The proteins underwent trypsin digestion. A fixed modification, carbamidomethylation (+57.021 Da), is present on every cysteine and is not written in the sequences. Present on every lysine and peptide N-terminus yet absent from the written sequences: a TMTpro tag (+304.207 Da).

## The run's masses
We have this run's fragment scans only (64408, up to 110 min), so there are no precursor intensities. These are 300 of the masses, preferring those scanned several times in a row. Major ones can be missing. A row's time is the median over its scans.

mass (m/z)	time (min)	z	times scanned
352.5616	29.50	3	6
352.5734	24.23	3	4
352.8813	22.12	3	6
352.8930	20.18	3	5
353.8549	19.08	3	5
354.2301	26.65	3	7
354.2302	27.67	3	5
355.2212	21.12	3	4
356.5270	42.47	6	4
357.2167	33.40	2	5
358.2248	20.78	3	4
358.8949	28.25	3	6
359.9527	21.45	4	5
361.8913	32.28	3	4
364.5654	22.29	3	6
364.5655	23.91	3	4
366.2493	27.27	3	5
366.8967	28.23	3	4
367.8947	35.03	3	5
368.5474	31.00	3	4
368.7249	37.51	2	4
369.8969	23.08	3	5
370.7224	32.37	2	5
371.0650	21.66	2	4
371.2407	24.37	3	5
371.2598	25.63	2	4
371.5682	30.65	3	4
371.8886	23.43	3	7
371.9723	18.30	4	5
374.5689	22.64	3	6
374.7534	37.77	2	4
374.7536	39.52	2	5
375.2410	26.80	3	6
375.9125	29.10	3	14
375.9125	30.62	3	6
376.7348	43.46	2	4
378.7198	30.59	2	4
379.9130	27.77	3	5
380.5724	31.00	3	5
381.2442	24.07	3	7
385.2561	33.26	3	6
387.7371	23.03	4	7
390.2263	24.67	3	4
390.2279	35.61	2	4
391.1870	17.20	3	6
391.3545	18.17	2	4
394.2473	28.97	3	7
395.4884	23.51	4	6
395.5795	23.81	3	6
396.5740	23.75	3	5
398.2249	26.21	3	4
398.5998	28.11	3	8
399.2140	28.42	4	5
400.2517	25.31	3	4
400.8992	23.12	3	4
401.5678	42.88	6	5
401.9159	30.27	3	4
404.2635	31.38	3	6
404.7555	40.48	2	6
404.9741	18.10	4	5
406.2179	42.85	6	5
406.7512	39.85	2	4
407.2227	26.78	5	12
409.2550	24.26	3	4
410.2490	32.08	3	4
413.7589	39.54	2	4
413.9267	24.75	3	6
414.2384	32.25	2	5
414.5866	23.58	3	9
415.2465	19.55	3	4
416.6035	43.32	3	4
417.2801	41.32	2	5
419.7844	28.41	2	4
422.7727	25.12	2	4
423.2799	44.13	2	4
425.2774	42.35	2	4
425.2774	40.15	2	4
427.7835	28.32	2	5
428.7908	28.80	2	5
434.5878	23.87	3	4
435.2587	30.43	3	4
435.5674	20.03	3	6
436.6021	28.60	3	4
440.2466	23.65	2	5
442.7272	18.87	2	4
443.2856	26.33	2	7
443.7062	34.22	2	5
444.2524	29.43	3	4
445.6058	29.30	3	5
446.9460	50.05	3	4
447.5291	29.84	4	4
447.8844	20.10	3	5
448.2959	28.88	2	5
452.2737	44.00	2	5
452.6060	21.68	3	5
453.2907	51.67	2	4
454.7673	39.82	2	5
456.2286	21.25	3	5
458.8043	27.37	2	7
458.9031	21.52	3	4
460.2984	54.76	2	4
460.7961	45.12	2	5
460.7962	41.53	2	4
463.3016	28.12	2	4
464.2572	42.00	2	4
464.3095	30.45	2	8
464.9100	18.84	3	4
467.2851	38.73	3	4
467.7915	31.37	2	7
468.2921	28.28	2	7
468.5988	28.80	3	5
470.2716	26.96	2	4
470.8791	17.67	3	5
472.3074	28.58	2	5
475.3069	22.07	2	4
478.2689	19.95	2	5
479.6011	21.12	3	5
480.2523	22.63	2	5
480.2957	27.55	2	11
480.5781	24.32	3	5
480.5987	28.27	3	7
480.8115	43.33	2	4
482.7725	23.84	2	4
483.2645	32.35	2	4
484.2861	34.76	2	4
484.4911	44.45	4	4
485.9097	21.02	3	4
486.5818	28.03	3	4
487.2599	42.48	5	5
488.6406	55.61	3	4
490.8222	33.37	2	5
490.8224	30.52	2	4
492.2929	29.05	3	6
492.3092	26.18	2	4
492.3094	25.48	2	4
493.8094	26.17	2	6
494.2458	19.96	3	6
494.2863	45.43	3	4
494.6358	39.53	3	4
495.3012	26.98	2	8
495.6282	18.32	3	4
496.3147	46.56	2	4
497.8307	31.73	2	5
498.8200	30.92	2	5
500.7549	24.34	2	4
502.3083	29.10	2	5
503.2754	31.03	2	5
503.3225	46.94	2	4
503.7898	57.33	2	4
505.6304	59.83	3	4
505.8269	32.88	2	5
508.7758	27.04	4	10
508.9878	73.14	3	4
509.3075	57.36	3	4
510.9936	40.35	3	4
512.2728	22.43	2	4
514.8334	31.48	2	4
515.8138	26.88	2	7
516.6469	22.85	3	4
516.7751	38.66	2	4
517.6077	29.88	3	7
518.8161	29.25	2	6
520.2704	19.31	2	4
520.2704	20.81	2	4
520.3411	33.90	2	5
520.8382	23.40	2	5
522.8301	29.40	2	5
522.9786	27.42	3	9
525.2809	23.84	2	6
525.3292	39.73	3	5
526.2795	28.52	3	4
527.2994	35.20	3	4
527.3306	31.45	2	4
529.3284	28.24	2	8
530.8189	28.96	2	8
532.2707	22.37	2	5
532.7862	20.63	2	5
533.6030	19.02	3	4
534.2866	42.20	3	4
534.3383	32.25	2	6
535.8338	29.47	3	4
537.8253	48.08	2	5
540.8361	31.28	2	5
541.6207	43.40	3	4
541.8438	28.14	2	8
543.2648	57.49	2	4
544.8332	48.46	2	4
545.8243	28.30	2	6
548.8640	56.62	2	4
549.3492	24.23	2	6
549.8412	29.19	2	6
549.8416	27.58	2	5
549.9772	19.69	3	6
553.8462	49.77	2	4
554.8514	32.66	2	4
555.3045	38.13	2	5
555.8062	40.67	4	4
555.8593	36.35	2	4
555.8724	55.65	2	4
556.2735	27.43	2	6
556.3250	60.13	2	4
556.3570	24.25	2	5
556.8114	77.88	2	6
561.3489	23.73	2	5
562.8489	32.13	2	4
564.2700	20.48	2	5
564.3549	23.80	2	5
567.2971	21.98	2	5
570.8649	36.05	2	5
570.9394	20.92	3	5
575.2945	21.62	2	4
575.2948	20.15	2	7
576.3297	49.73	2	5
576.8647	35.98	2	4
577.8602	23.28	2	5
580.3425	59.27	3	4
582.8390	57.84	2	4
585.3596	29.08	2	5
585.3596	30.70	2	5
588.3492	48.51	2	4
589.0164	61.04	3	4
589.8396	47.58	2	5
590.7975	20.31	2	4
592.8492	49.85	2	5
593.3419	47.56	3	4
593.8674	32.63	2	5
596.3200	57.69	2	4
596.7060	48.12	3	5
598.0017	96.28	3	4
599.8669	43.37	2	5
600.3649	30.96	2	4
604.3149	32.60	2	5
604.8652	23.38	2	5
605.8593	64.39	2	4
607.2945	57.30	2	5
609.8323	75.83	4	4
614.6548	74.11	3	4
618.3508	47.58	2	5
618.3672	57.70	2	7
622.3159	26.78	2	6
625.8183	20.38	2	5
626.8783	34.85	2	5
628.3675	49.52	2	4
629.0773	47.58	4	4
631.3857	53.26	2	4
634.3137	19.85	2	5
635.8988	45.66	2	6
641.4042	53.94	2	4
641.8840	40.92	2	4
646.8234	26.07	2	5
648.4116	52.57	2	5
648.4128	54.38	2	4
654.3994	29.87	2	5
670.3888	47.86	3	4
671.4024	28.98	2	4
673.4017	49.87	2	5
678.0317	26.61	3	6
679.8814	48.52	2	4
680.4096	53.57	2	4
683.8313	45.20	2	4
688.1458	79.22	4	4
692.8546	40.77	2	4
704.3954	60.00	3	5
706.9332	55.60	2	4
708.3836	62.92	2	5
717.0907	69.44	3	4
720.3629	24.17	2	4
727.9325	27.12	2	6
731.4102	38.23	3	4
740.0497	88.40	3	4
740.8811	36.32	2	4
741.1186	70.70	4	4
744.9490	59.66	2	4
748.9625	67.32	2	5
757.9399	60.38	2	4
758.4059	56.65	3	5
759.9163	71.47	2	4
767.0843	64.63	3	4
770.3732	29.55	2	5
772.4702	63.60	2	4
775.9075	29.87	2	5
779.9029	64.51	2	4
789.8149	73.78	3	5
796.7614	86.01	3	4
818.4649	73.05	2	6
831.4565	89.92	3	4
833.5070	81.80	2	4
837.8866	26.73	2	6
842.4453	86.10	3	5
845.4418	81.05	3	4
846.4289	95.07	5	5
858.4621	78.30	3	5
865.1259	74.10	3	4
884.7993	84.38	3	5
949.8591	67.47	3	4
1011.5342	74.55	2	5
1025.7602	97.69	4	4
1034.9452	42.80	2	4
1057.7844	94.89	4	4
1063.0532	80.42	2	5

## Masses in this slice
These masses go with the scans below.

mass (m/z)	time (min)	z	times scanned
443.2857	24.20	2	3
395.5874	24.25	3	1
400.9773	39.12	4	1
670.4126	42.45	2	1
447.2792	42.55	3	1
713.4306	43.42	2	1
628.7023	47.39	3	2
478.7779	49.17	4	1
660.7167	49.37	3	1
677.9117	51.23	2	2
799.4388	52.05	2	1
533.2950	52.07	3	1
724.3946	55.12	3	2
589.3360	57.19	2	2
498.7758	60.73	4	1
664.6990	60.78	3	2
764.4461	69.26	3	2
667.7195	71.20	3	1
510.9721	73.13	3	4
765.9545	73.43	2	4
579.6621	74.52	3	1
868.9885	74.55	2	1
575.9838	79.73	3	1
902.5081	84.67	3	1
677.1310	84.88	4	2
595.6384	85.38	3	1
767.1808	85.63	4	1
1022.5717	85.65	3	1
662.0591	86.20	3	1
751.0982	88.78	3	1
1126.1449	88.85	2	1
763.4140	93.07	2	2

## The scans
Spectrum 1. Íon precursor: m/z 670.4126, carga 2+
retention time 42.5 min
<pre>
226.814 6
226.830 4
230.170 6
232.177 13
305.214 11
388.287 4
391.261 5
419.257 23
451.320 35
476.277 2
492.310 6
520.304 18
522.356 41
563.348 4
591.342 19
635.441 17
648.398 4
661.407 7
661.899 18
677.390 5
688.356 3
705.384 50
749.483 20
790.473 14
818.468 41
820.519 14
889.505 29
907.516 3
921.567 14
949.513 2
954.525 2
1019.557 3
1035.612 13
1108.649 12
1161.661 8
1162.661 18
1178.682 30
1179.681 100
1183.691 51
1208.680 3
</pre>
Peak assignments: y1 = 451.320; y2 = 522.356; y3 = 635.441; y4 = 749.483; y5 = 820.519; y6 = 921.567; b1 = 419.257; b2 = 520.304; b3 = 591.342; b4 = 705.384; b5 = 818.468; b6 = 889.505; b4-17 = 688.356; a1 = 391.261; a2 = 492.310; a3 = 563.348; a4 = 677.390; a5 = 790.473; precursor-18^2 = 661.407; precursor-17^2 = 661.899; whole tag = 305.214
Suggested sequence: NTANIAK [0.99]

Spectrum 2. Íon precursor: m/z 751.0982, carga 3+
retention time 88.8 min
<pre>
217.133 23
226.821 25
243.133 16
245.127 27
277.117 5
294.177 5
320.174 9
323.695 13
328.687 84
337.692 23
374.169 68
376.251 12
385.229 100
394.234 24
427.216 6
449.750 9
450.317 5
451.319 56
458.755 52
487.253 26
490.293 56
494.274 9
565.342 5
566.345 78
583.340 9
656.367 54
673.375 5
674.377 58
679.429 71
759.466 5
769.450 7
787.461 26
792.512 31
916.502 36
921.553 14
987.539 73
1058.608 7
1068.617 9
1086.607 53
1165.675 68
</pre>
Peak assignments: y1 = 451.319; y2 = 566.345; y3 = 679.429; y4 = 792.512; y5 = 921.553; y6 = 1068.617; y7 = 1165.675; y7^2 = 583.340; b1 = 376.251; b2 = 490.293; b4 = 674.377; b5 = 787.461; b6 = 916.502; b7 = 987.539; b8 = 1086.607; b4-18 = 656.367; b5-18 = 769.450; a5 = 759.466; a8 = 1058.608; int PF-28 = 217.133; int LE = 243.133; int PF = 245.127; int FE = 277.117; int PFE = 374.169; int PSLE = 427.216; int PFEI = 487.253
Suggested sequence: ANPSLEAVPFEILDK [0.99]

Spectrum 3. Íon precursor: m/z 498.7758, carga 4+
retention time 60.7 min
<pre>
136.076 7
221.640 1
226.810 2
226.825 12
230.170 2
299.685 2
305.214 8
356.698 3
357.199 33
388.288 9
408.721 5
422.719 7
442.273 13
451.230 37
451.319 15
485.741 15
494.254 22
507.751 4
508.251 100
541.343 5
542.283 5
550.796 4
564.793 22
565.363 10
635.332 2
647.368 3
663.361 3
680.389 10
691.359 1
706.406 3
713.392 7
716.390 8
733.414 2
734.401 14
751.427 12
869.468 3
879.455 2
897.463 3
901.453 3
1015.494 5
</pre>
Peak assignments: y1 = 451.319; y2 = 565.363; y3 = 680.389; y4 = 751.427; b1 = 442.273; b1^2 = 221.640; b2 = 541.343; b3^2 = 299.685; b4 = 713.392; b4^2 = 357.199; b5^2 = 422.719; b6 = 901.453; b6^2 = 451.230; b7 = 1015.494; b7^2 = 508.251; b8^2 = 564.793; y3-17 = 663.361; y4-18 = 733.414; y4-17 = 734.401; whole tag = 305.214
Suggested sequence: HVGDMGNLIADNK [0.99]

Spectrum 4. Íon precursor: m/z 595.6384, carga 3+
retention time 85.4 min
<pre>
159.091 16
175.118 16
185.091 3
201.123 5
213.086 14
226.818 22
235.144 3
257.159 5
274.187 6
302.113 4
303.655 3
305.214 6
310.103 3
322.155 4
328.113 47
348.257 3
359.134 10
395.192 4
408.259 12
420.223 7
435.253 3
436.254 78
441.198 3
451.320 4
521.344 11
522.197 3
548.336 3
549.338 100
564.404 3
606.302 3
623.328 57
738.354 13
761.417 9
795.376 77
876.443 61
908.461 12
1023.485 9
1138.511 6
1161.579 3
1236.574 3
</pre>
Peak assignments: y1 = 175.118; y2 = 274.187; y4 = 623.328; y5 = 738.354; y6 = 795.376; y7 = 908.461; y8 = 1023.485; y9 = 1138.511; b1 = 436.254; b2 = 549.338; b4 = 761.417; b5 = 876.443; b8 = 1161.579; y2-17 = 257.159; y3-17 = 420.223; y4-17 = 606.302; y4-17^2 = 303.655; a1 = 408.259; a2 = 521.344; int PD-28 = 185.091; int PD = 213.086; int DW = 302.113; int PDD = 328.113; int GDW = 359.134; int LPDD = 441.198; int GDWY = 522.197; W immonium = 159.091; whole tag = 305.214
Suggested sequence: MLPDDIGDWYVR with an M+1 precursor [0.99]

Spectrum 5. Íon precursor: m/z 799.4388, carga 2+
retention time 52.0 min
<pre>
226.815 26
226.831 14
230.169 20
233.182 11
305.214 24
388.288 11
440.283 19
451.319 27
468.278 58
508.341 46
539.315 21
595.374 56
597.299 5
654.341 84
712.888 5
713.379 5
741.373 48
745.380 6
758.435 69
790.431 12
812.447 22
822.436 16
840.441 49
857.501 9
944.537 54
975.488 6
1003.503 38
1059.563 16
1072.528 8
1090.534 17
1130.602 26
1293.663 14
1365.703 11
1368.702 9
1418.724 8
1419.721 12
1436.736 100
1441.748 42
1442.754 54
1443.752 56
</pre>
Peak assignments: y1 = 451.319; y2 = 508.341; y3 = 595.374; y4 = 758.435; y5 = 857.501; y6 = 944.537; y7 = 1059.563; y8 = 1130.602; b1 = 468.278; b2 = 539.315; b3 = 654.341; b4 = 741.373; b5 = 840.441; b6 = 1003.503; b7 = 1090.534; b5-18 = 822.436; b7-18 = 1072.528; a1 = 440.283; a4 = 713.379; a5 = 812.447; precursor-18^2 = 790.431; whole tag = 305.214
Suggested sequence: YADSVYSGK [0.99]

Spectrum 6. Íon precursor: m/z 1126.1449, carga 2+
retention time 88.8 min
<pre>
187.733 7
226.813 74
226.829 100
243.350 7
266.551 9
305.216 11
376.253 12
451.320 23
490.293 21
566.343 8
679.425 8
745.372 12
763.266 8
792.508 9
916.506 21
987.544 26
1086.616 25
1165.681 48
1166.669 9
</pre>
The same neutral mass as scan 2, at another charge and at about the same time. Recurring here: scan 2's b6, b7, b8, y1, y2, y3, y4 and y7.
Peak assignments: y1 = 451.320; y2 = 566.343; y3 = 679.425; y4 = 792.508; y7 = 1165.681; b1 = 376.253; b2 = 490.293; b6 = 916.506; b7 = 987.544; b8 = 1086.616; whole tag = 305.216
Suggested sequence: ANPSLEAVPFEILDK [0.99]

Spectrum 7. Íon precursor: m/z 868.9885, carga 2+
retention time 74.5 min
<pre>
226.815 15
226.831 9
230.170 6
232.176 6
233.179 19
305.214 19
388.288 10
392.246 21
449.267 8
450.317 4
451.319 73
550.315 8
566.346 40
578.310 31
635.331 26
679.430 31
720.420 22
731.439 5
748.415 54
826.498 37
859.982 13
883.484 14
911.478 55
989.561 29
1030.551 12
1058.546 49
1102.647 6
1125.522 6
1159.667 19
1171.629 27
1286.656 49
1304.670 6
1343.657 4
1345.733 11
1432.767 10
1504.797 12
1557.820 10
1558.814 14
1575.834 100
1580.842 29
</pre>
Peak assignments: y1 = 451.319; y2 = 566.346; y3 = 679.430; y4 = 826.498; y5 = 989.561; y6 = 1102.647; y7 = 1159.667; y9 = 1345.733; b1 = 392.246; b2 = 449.267; b3 = 578.310; b4 = 635.331; b5 = 748.415; b6 = 911.478; b7 = 1058.546; b8 = 1171.629; b9 = 1286.656; a3 = 550.315; a5 = 720.420; a6 = 883.484; a7 = 1030.551; precursor-18^2 = 859.982; whole tag = 305.214
Suggested sequence: SGEGLYFIDK [0.99]

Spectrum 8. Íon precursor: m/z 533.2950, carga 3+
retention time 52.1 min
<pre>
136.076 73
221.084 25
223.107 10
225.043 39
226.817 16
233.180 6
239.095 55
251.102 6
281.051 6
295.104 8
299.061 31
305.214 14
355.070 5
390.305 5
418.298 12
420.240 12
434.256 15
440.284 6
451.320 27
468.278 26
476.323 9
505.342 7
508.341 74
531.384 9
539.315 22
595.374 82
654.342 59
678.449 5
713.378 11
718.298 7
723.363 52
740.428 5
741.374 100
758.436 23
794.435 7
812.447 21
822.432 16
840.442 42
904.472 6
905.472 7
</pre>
Same neutral mass as scan 5, in a different charge state and at about the same time. The peaks in common include that scan's b2, b3, b4, b5, y1, y2, y3 and y4.
Peak assignments: y1 = 451.320; y2 = 508.341; y3 = 595.374; y4 = 758.436; b1 = 468.278; b2 = 539.315; b3 = 654.342; b4 = 741.374; b5 = 840.442; y4-18 = 740.428; b4-18 = 723.363; b5-18 = 822.432; a1 = 440.284; a4 = 713.378; a5 = 812.447; int YS-28 = 223.107; int YS = 251.102; Y immonium = 136.076; whole tag = 305.214
Suggested sequence: YADSVYSGK [0.99]

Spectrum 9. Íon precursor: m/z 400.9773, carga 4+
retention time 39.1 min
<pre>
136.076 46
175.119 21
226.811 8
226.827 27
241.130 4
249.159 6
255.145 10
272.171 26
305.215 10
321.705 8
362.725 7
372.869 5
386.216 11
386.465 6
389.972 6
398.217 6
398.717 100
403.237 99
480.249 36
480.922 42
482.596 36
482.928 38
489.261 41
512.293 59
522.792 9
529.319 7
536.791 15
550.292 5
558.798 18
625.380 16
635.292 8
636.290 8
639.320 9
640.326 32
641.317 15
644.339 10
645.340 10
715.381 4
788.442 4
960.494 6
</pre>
Peak assignments: y1 = 175.119; y2 = 272.171; y4 = 529.319; y5^2 = 321.705; y6^2 = 403.237; y8^2 = 489.261; b4^2 = 398.717; b5^2 = 480.249; b6^2 = 536.791; y2-17 = 255.145; y4-17 = 512.293; y5-17 = 625.380; y6-17 = 788.442; y8-17 = 960.494; y9-17^2 = 558.798; Y immonium = 136.076; whole tag = 305.215
Suggested sequence: YRGDYLTRPR [0.99]

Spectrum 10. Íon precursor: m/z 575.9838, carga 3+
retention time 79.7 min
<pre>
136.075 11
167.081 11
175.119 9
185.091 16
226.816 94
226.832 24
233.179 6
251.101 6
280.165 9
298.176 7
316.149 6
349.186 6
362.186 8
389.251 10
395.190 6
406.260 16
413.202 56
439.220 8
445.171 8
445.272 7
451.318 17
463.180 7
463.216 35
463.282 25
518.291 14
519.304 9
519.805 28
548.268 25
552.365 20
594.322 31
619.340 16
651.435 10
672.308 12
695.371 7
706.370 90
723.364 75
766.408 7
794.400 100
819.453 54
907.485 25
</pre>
Peak assignments: y1 = 175.119; y3 = 389.251; y4 = 518.291; y5 = 619.340; y6 = 706.370; y7 = 819.453; b2 = 463.282; b3 = 594.322; b4 = 723.364; b5 = 794.400; b6 = 907.485; b2-18 = 445.272; a4 = 695.371; a5 = 766.408
Suggested sequence: GTMEALLSTEITR [0.98]

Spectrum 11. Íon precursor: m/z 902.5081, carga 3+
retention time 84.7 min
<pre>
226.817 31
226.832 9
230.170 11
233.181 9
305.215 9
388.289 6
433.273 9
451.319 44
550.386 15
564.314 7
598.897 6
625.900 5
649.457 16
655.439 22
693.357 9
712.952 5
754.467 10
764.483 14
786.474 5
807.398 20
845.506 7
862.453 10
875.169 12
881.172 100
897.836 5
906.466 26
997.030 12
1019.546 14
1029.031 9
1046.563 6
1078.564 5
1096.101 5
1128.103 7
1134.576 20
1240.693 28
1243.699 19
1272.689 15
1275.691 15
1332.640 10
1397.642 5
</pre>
Peak assignments: y1 = 451.319; y2 = 550.386; y3 = 649.457; y4 = 764.483; y5^2 = 598.897; y6^2 = 655.439; y7^2 = 712.952; y8^2 = 786.474; b2 = 433.273; b3 = 564.314; b4 = 693.357; b5 = 807.398; b6 = 906.466; b7 = 1019.546; b8 = 1134.576; b13^2 = 1029.031; b14^2 = 1078.564; b15^2 = 1128.103; y8-64^2 = 754.467; b10-64 = 1332.640; precursor-64^3 = 881.172; whole tag = 305.215
Suggested sequence: GAMENVIDM[Oxidation]DLKDVVK [0.99]

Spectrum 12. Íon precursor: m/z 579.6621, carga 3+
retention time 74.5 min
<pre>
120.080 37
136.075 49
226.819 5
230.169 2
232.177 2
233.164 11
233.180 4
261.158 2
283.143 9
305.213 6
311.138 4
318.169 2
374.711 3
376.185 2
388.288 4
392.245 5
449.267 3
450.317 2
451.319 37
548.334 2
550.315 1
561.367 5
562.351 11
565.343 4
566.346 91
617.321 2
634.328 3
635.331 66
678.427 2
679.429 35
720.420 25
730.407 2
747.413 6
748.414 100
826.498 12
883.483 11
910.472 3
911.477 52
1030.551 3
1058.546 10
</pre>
Same neutral mass as scan 7, at another charge and at about the same time. Recurring here: that scan's b4, b5, b6, b7, y1, y2, y3 and y4.
Peak assignments: y1 = 451.319; y2 = 566.346; y3 = 679.429; y4 = 826.498; b1 = 392.245; b2 = 449.267; b4 = 635.331; b5 = 748.414; b6 = 911.477; b7 = 1058.546; y2-18 = 548.334; b4-18 = 617.321; b5-18 = 730.407; a3 = 550.315; a5 = 720.420; a6 = 883.483; a7 = 1030.551; int FI-28 = 233.164; int FI = 261.158; int YF-28 = 283.143; int YF = 311.138; int FID = 376.185; F immonium = 120.080; Y immonium = 136.075; whole tag = 305.213
Suggested sequence: SGEGLYFIDK [0.99]

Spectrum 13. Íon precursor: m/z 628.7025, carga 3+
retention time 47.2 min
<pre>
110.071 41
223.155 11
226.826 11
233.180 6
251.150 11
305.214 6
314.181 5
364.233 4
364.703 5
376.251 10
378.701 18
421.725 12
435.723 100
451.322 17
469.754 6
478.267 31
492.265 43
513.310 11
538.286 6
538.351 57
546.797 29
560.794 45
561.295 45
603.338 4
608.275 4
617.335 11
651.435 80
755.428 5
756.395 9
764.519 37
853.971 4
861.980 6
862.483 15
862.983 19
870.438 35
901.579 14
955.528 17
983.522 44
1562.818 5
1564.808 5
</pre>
Peak assignments: y1 = 451.322; y2 = 538.351; y3 = 651.435; y4 = 764.519; y5 = 901.579; b1 = 376.251; b2 = 513.310; b4^2 = 314.181; b5 = 756.395; b5^2 = 378.701; b6 = 870.438; b6^2 = 435.723; b7 = 983.522; b7^2 = 492.265; b8^2 = 560.794; b9^2 = 617.335; a7 = 955.528; int IH-28 = 223.155; int IH = 251.150; int IHI = 364.233; H immonium = 110.071; whole tag = 305.214; b8^2+i = 561.295
Suggested sequence: AHGGENIHIISK [0.99]

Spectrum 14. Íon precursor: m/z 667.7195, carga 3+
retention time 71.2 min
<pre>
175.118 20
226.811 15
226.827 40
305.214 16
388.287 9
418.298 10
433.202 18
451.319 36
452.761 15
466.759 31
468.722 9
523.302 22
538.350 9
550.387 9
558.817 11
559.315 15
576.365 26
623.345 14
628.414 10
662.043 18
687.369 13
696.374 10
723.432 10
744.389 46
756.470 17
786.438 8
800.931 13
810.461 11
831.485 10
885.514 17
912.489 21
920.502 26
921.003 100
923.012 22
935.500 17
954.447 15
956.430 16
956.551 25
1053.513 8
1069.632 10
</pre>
Peak assignments: y1 = 175.118; y5 = 628.414; y6 = 756.470; y7 = 885.514; y8 = 956.551; y9 = 1069.632; b5^2 = 466.759; b6^2 = 523.302; b7^2 = 558.817; b8^2 = 623.345; b9^2 = 687.369; b10^2 = 744.389; b11^2 = 800.931; b2-17 = 559.315; b4-17 = 786.438; precursor-17^3 = 662.043; whole tag = 305.214
Suggested sequence: RDLNELAEQNLILR [0.99]

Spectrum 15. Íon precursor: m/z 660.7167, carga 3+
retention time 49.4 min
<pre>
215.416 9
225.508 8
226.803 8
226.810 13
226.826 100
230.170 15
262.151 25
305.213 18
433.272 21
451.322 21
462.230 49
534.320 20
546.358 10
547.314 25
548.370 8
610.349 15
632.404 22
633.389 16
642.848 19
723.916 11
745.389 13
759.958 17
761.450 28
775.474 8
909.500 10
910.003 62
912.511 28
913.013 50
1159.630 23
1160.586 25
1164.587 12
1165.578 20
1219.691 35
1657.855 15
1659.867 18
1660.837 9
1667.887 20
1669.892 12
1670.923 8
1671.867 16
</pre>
Peak assignments: y2 = 262.151; y4 = 462.230; y8 = 1219.691; y8^2 = 610.349; y10^2 = 723.916; b2 = 433.272; b3 = 534.320; b4 = 633.389; b5 = 761.450; b9^2 = 759.958; whole tag = 305.213
Suggested sequence: GATVQPLKDAESR [0.99]

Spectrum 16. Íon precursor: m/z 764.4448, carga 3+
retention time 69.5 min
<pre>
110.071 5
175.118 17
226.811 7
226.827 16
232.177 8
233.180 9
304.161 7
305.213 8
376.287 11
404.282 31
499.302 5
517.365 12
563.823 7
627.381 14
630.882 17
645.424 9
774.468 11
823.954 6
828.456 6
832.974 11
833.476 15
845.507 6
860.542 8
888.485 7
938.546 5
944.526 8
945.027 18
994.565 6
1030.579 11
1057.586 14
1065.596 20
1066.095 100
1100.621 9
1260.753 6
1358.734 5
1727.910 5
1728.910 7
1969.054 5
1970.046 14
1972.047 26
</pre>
Peak assignments: y1 = 175.118; y2 = 304.161; y5 = 627.381; y7 = 828.456; y8 = 1260.753; y8^2 = 630.882; y12^2 = 823.954; y14^2 = 944.526; b1 = 404.282; b2 = 517.365; b3 = 645.424; b4 = 774.468; b5 = 845.507; b10^2 = 832.974; a1 = 376.287; whole tag = 305.213; b10^2+i = 833.476; y14^2+i = 945.027
Suggested sequence: VLQEAADKSNPLIER [0.99]

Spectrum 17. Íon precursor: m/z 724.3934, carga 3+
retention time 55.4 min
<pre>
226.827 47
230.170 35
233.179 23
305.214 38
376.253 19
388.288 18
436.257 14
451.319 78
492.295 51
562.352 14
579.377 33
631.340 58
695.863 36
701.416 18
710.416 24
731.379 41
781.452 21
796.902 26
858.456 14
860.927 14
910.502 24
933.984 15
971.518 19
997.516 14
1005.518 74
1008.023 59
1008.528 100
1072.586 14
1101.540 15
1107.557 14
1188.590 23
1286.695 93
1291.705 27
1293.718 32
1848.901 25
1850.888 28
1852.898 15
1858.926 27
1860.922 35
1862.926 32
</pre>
Peak assignments: y1 = 451.319; y2 = 579.377; y3 = 710.416; y4 = 781.452; y5 = 910.502; y7 = 1188.590; b1 = 436.257; b3^2 = 492.295; b5^2 = 631.340; b6^2 = 695.863; b7^2 = 731.379; b8^2 = 796.902; b9^2 = 860.927; y2-17 = 562.352; whole tag = 305.214
Suggested sequence: MKDYDEAMQK [0.99]

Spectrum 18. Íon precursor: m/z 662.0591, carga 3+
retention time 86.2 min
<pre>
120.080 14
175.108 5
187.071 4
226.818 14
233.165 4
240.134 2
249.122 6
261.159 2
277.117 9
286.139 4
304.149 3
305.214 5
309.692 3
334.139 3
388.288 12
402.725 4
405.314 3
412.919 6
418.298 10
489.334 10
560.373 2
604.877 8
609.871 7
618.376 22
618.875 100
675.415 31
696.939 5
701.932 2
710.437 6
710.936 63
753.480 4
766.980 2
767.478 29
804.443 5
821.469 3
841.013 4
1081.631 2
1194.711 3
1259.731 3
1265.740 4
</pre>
Peak assignments: y2 = 175.108; y3 = 304.149; b1 = 418.298; b2 = 489.334; b3 = 618.376; b5 = 804.443; b6^2 = 618.875; b7^2 = 675.415; b8^2 = 710.936; b9^2 = 767.478; b10^2 = 841.013; y3-18 = 286.139; b6-18^2 = 609.871; b8-18^2 = 701.932; int EG = 187.071; int LF-28 = 233.165; int FE-28 = 249.122; int LF = 261.159; int FE = 277.117; int FEG = 334.139; F immonium = 120.080; whole tag = 305.214
Suggested sequence: LAEGEKIALFEGV [0.99]

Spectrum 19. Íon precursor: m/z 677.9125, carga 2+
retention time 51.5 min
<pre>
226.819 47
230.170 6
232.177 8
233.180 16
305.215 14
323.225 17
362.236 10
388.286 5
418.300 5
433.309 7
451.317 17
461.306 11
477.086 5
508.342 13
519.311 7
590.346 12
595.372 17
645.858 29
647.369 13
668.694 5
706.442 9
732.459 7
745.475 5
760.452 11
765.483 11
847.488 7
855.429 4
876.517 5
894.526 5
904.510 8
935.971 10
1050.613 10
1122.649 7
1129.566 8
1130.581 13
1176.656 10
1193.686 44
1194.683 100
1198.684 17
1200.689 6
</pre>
Peak assignments: y1 = 451.317; y2 = 508.342; y3 = 595.372; y5 = 765.483; y6 = 894.526; b1 = 362.236; b2 = 461.306; b3 = 590.346; b4 = 647.369; b5 = 760.452; b6 = 847.488; b7 = 904.510; y6-18 = 876.517; a2 = 433.309; a5 = 732.459; whole tag = 305.215
Suggested sequence: GVEGLSGK [0.99]

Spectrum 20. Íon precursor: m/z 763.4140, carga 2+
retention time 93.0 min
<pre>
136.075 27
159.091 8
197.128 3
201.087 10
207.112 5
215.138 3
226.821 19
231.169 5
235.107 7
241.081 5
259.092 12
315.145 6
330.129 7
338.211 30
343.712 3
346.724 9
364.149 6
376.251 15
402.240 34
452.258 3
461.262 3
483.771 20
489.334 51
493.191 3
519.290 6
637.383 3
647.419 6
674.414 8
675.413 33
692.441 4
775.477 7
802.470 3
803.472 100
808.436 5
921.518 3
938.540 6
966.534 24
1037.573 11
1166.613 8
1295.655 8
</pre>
Peak assignments: y2 = 231.169; b1 = 376.251; b2 = 489.334; b3 = 675.413; b4 = 803.472; b5 = 966.534; b6 = 1037.573; b7 = 1166.613; b8 = 1295.655; a3 = 647.419; a4 = 775.477; a5 = 938.540; int AE = 201.087; int YA-28 = 207.112; int YA = 235.107; int EE-18 = 241.081; int EE = 259.092; int WQ = 315.145; int AEE = 330.129; int YAE = 364.149; int YAEE = 493.191; Y immonium = 136.075; W immonium = 159.091
Suggested sequence: ALWQYAEEIV [0.99]

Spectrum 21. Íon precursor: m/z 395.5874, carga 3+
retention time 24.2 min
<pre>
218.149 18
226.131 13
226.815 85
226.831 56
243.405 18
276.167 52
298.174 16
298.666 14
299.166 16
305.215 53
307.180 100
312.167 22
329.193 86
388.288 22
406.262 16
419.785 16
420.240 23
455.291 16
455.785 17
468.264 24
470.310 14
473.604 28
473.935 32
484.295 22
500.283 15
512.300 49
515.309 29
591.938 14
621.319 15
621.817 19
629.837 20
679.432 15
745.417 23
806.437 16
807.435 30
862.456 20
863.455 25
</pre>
Peak assignments: no assignments
Suggested sequence: no confident match

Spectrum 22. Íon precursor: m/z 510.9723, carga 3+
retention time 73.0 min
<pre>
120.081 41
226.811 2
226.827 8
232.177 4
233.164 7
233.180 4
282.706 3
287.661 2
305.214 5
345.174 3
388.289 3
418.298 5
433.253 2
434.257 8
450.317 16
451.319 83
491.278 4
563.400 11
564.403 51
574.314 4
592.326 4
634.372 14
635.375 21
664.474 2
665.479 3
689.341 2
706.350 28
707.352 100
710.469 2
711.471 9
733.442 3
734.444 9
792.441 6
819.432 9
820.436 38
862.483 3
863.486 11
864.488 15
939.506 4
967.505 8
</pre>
Peak assignments: y1 = 451.319; y2 = 564.403; y2^2 = 282.706; y3 = 711.471; b1 = 434.257; b2 = 491.278; b3 = 592.326; b4 = 707.352; b5 = 820.436; b6 = 967.505; b3-18 = 574.314; b4-18 = 689.341; a5 = 792.441; a6 = 939.506; F immonium = 120.081; whole tag = 305.214
Suggested sequence: EGTDLFLK [0.99]

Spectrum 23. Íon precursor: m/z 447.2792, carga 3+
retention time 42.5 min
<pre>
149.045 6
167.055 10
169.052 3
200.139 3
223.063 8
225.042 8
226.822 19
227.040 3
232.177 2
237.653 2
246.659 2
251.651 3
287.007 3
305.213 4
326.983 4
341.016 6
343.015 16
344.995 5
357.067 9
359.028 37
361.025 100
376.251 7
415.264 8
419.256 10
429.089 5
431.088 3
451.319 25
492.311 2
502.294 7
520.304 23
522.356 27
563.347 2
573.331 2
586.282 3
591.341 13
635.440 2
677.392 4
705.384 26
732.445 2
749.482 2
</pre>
Same neutral mass as scan 1, in a different charge state and at about the same time. Shared peaks include scan 1's b1, b2, b3, b4, y1, y2, y3 and y4.
Peak assignments: y1 = 451.319; y2 = 522.356; y3 = 635.440; y4 = 749.482; b1 = 419.256; b2 = 520.304; b3 = 591.341; b4 = 705.384; b2-18 = 502.294; b3-18 = 573.331; a2 = 492.311; a3 = 563.347; a4 = 677.392; whole tag = 305.213
Suggested sequence: NTANIAK [0.99]

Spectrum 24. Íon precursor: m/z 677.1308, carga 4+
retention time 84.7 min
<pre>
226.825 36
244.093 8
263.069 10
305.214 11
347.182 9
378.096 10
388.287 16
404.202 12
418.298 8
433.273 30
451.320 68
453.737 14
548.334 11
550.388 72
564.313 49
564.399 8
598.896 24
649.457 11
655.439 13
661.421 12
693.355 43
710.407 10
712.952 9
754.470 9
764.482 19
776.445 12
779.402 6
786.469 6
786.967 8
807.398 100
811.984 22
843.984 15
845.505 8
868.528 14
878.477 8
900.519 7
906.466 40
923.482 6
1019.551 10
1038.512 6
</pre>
Same neutral mass as scan 11, at another charge and at about the same time. Recurring here: scan 11's y1, y2, y3, y4, y5^2, y6^2, y7^2 and y8^2.
Peak assignments: y1 = 451.320; y2 = 550.388; y3 = 649.457; y4 = 764.482; y5^2 = 598.896; y6^2 = 655.439; y7^2 = 712.952; y8^2 = 786.469; y9^2 = 843.984; y10^2 = 900.519; b2 = 433.273; b3 = 564.313; b4 = 693.355; b5 = 807.398; b6 = 906.466; b7 = 1019.551; y8-64^2 = 754.470; y9-64^2 = 811.984; y10-64^2 = 868.528; a5 = 779.402; a6 = 878.477; int EN = 244.093; int DM[Oxidation] = 263.069; int DM[Oxidation]D = 378.096; int KD = 548.334; int DLK = 661.421; int DLKD = 776.445; whole tag = 305.214; y8^2+i = 786.967
Suggested sequence: GAMENVIDM[Oxidation]DLKDVVK [0.99]

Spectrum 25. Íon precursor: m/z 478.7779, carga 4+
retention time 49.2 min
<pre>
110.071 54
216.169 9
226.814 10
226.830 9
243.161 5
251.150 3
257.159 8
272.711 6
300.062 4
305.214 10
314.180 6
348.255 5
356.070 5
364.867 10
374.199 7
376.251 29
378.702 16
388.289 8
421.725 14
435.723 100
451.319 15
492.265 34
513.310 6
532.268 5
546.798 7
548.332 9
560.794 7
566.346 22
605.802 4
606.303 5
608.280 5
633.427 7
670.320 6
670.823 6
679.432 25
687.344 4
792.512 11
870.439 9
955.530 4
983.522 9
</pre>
Relative to scan 13, this peptide measures about 28.00 Da heavier. The peaks in common include that scan's b4^2, b5^2, b6, b6^2, b7, b7^2, b8^2 and y1. Moved by the same mass: scan 13's y2 to 566.346, y3 to 679.432, y4 to 792.512.
Peak assignments: y1 = 451.319; y2 = 566.346; y3 = 679.432; y4 = 792.512; b1 = 376.251; b2 = 513.310; b2^2 = 257.159; b4^2 = 314.180; b5^2 = 378.702; b6 = 870.439; b6^2 = 435.723; b7 = 983.522; b7^2 = 492.265; b8^2 = 560.794; b8^3 = 374.199; y2-18 = 548.332; a1 = 348.255; a7 = 955.530; int IH = 251.150; H immonium = 110.071; whole tag = 305.214
Suggested sequence: AHGGENIHIIS[Formyl]K [0.90]

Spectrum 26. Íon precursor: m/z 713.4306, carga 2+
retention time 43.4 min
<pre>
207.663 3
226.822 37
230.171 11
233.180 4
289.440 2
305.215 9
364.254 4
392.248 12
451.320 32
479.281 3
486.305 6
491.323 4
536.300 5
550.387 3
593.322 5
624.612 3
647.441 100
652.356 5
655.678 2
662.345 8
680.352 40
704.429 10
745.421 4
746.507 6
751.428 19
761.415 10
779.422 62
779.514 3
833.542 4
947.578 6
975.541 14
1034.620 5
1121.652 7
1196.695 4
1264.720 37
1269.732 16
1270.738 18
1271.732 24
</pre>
Peak assignments: y1 = 451.320; y2 = 550.387; y3 = 647.441; y4 = 746.507; y5 = 833.542; y7 = 947.578; y8 = 1034.620; b1 = 392.248; b2 = 479.281; b3 = 536.300; b4 = 593.322; b5 = 680.352; b6 = 779.422; b8 = 975.541; b5-18 = 662.345; b6-18 = 761.415; a1 = 364.254; a5 = 652.356; a6 = 751.428; precursor-18^2 = 704.429; whole tag = 305.215
Suggested sequence: SSGGSVPVK [0.99]

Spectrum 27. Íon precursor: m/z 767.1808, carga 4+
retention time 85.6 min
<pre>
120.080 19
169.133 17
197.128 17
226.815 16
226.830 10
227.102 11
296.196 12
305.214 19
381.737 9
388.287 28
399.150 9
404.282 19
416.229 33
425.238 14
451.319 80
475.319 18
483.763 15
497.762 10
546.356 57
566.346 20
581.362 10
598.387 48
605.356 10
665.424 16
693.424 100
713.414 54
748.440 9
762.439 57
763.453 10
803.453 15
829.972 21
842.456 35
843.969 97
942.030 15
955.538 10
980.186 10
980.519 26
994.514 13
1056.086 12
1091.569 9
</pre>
Peak assignments: y1 = 451.319; y2 = 598.387; y3 = 713.414; y4 = 842.456; y5 = 955.538; b1 = 404.282; b2 = 475.319; b3 = 546.356; b4 = 693.424; b8 = 1091.569; b9^2 = 762.439; b10^2 = 843.969; b12^2 = 942.030; b14^2 = 1056.086; y2-17 = 581.362; int PV-28 = 169.133; int PV = 197.128; int PE = 227.102; int PVV = 296.196; int PEGD = 399.150; int PVVE = 425.238; int GDK = 605.356; int PEGDKY = 994.514; F immonium = 120.080; whole tag = 305.214
Suggested sequence: VAAFPEGDKYPVVELEDFK [0.99]

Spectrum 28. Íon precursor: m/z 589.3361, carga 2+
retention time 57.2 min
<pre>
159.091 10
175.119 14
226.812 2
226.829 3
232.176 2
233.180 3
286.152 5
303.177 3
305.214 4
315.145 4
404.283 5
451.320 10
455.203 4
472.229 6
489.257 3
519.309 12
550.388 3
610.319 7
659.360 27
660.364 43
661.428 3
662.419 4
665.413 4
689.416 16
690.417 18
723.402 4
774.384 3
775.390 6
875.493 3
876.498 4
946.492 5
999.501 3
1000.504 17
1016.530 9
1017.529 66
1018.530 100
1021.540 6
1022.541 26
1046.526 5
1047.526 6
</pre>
Peak assignments: y1 = 175.119; y2 = 303.177; y3 = 489.257; y5 = 659.360; y6 = 774.384; b1 = 404.283; b2 = 519.309; b4 = 689.416; b5 = 875.493; y2-17 = 286.152; y3-17 = 472.229; W immonium = 159.091; whole tag = 305.214
Suggested sequence: VDAVWQR [0.98]

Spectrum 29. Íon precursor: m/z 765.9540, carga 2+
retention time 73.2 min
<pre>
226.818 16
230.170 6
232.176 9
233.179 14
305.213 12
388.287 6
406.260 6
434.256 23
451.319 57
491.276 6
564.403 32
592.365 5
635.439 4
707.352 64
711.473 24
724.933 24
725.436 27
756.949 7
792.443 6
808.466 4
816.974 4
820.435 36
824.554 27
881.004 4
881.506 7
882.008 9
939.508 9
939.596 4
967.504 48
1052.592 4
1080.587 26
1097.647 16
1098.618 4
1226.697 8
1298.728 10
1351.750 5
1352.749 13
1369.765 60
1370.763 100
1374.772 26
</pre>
The same neutral mass as scan 22, in a different charge state and at about the same time. Recurring here: scan 22's b1, b2, b4, b5, b6, y1, y2 and y3.
Peak assignments: y1 = 451.319; y2 = 564.403; y3 = 711.473; y4 = 824.554; y7 = 1097.647; b1 = 434.256; b2 = 491.276; b4 = 707.352; b5 = 820.435; b6 = 967.504; b7 = 1080.587; a1 = 406.260; a5 = 792.443; a6 = 939.508; a7 = 1052.592; precursor-18^2 = 756.949; whole tag = 305.213
Suggested sequence: EGTDLFLK [0.99]

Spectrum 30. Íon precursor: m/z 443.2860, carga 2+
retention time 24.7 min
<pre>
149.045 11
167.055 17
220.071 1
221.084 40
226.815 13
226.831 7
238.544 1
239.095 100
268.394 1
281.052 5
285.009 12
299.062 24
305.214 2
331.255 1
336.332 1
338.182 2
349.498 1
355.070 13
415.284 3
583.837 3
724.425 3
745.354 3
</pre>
Peak assignments: no assignments
Suggested sequence: not identified

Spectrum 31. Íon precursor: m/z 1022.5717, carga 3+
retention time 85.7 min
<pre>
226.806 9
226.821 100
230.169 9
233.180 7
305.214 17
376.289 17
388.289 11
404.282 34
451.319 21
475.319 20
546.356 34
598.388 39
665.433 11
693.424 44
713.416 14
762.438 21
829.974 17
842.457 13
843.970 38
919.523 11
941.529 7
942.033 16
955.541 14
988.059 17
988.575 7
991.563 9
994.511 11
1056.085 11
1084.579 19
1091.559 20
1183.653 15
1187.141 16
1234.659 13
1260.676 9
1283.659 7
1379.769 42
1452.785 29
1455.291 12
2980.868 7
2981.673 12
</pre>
The same neutral mass as scan 27, at another charge and at about the same time. Shared peaks include that scan's b10^2, b12^2, b14^2, y1, y2, y3, y4 and y5.
Peak assignments: y1 = 451.319; y2 = 598.388; y3 = 713.416; y4 = 842.457; y5 = 955.541; y6 = 1084.579; y7 = 1183.653; y9 = 1379.769; y15^2 = 1187.141; y16^2 = 1260.676; b1 = 404.282; b2 = 475.319; b3 = 546.356; b4 = 693.424; b6 = 919.523; b8 = 1091.559; b9^2 = 762.438; b10^2 = 843.970; b12^2 = 942.033; b13^2 = 991.563; b14^2 = 1056.085; b17^2 = 1234.659; a1 = 376.289; a4 = 665.433; int PEGDKY = 994.511; whole tag = 305.214
Suggested sequence: VAAFPEGDKYPVVELEDFK [0.99]

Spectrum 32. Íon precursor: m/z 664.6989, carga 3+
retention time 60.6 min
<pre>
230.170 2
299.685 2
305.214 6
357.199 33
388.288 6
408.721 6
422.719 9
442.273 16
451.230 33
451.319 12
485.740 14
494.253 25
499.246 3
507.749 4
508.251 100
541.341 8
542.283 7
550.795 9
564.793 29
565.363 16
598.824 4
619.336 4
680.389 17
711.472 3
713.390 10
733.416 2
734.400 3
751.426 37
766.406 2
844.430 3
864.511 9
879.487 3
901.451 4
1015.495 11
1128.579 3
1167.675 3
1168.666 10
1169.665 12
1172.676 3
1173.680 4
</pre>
Same neutral mass as scan 3, at another charge and at about the same time. The peaks in common include that scan's b6^2, b7, b7^2, b8^2, y1, y2, y3 and y4.
Peak assignments: y1 = 451.319; y2 = 565.363; y3 = 680.389; y4 = 751.426; y5 = 864.511; b1 = 442.273; b2 = 541.341; b3^2 = 299.685; b4 = 713.390; b4^2 = 357.199; b5 = 844.430; b5^2 = 422.719; b6 = 901.451; b6^2 = 451.230; b7 = 1015.495; b7^2 = 508.251; b8 = 1128.579; b8^2 = 564.793; y4-18 = 733.416; y4-17 = 734.400; b7-18^2 = 499.246; whole tag = 305.214
Suggested sequence: HVGDMGNLIADNK [0.99]
Another precursor seems to contribute: AGADFIK, 2+, precursor 665.40. Ions: b4 = 619.336; y3 = 711.472; b5 = 766.406; b6 = 879.487

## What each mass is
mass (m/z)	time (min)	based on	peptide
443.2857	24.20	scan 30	unassigned
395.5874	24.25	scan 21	unassigned
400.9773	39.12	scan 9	YRGDYLTRPR
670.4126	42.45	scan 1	NTANIAK
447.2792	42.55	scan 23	NTANIAK
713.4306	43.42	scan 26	SSGGSVPVK
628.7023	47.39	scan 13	AHGGENIHIISK
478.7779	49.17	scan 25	AHGGENIHIIS[Formyl]K
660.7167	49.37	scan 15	GATVQPLKDAESR
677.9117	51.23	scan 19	GVEGLSGK
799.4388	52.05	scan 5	YADSVYSGK
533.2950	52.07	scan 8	YADSVYSGK
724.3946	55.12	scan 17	MKDYDEAMQK
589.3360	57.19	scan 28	VDAVWQR
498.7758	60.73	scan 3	HVGDMGNLIADNK
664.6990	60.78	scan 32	HVGDMGNLIADNK
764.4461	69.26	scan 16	VLQEAADKSNPLIER
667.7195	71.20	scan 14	RDLNELAEQNLILR
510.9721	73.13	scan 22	EGTDLFLK
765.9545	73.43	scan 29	EGTDLFLK
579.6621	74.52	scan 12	SGEGLYFIDK
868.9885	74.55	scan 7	SGEGLYFIDK
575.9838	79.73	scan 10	GTMEALLSTEITR
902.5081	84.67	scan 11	GAMENVIDM[Oxidation]DLKDVVK
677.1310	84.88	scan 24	GAMENVIDM[Oxidation]DLKDVVK
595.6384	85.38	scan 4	MLPDDIGDWYVR with an M+1 precursor
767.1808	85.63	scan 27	VAAFPEGDKYPVVELEDFK
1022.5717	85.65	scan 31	VAAFPEGDKYPVVELEDFK
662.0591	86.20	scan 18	LAEGEKIALFEGV
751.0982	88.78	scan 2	ANPSLEAVPFEILDK
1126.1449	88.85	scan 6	ANPSLEAVPFEILDK
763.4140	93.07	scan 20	ALWQYAEEIV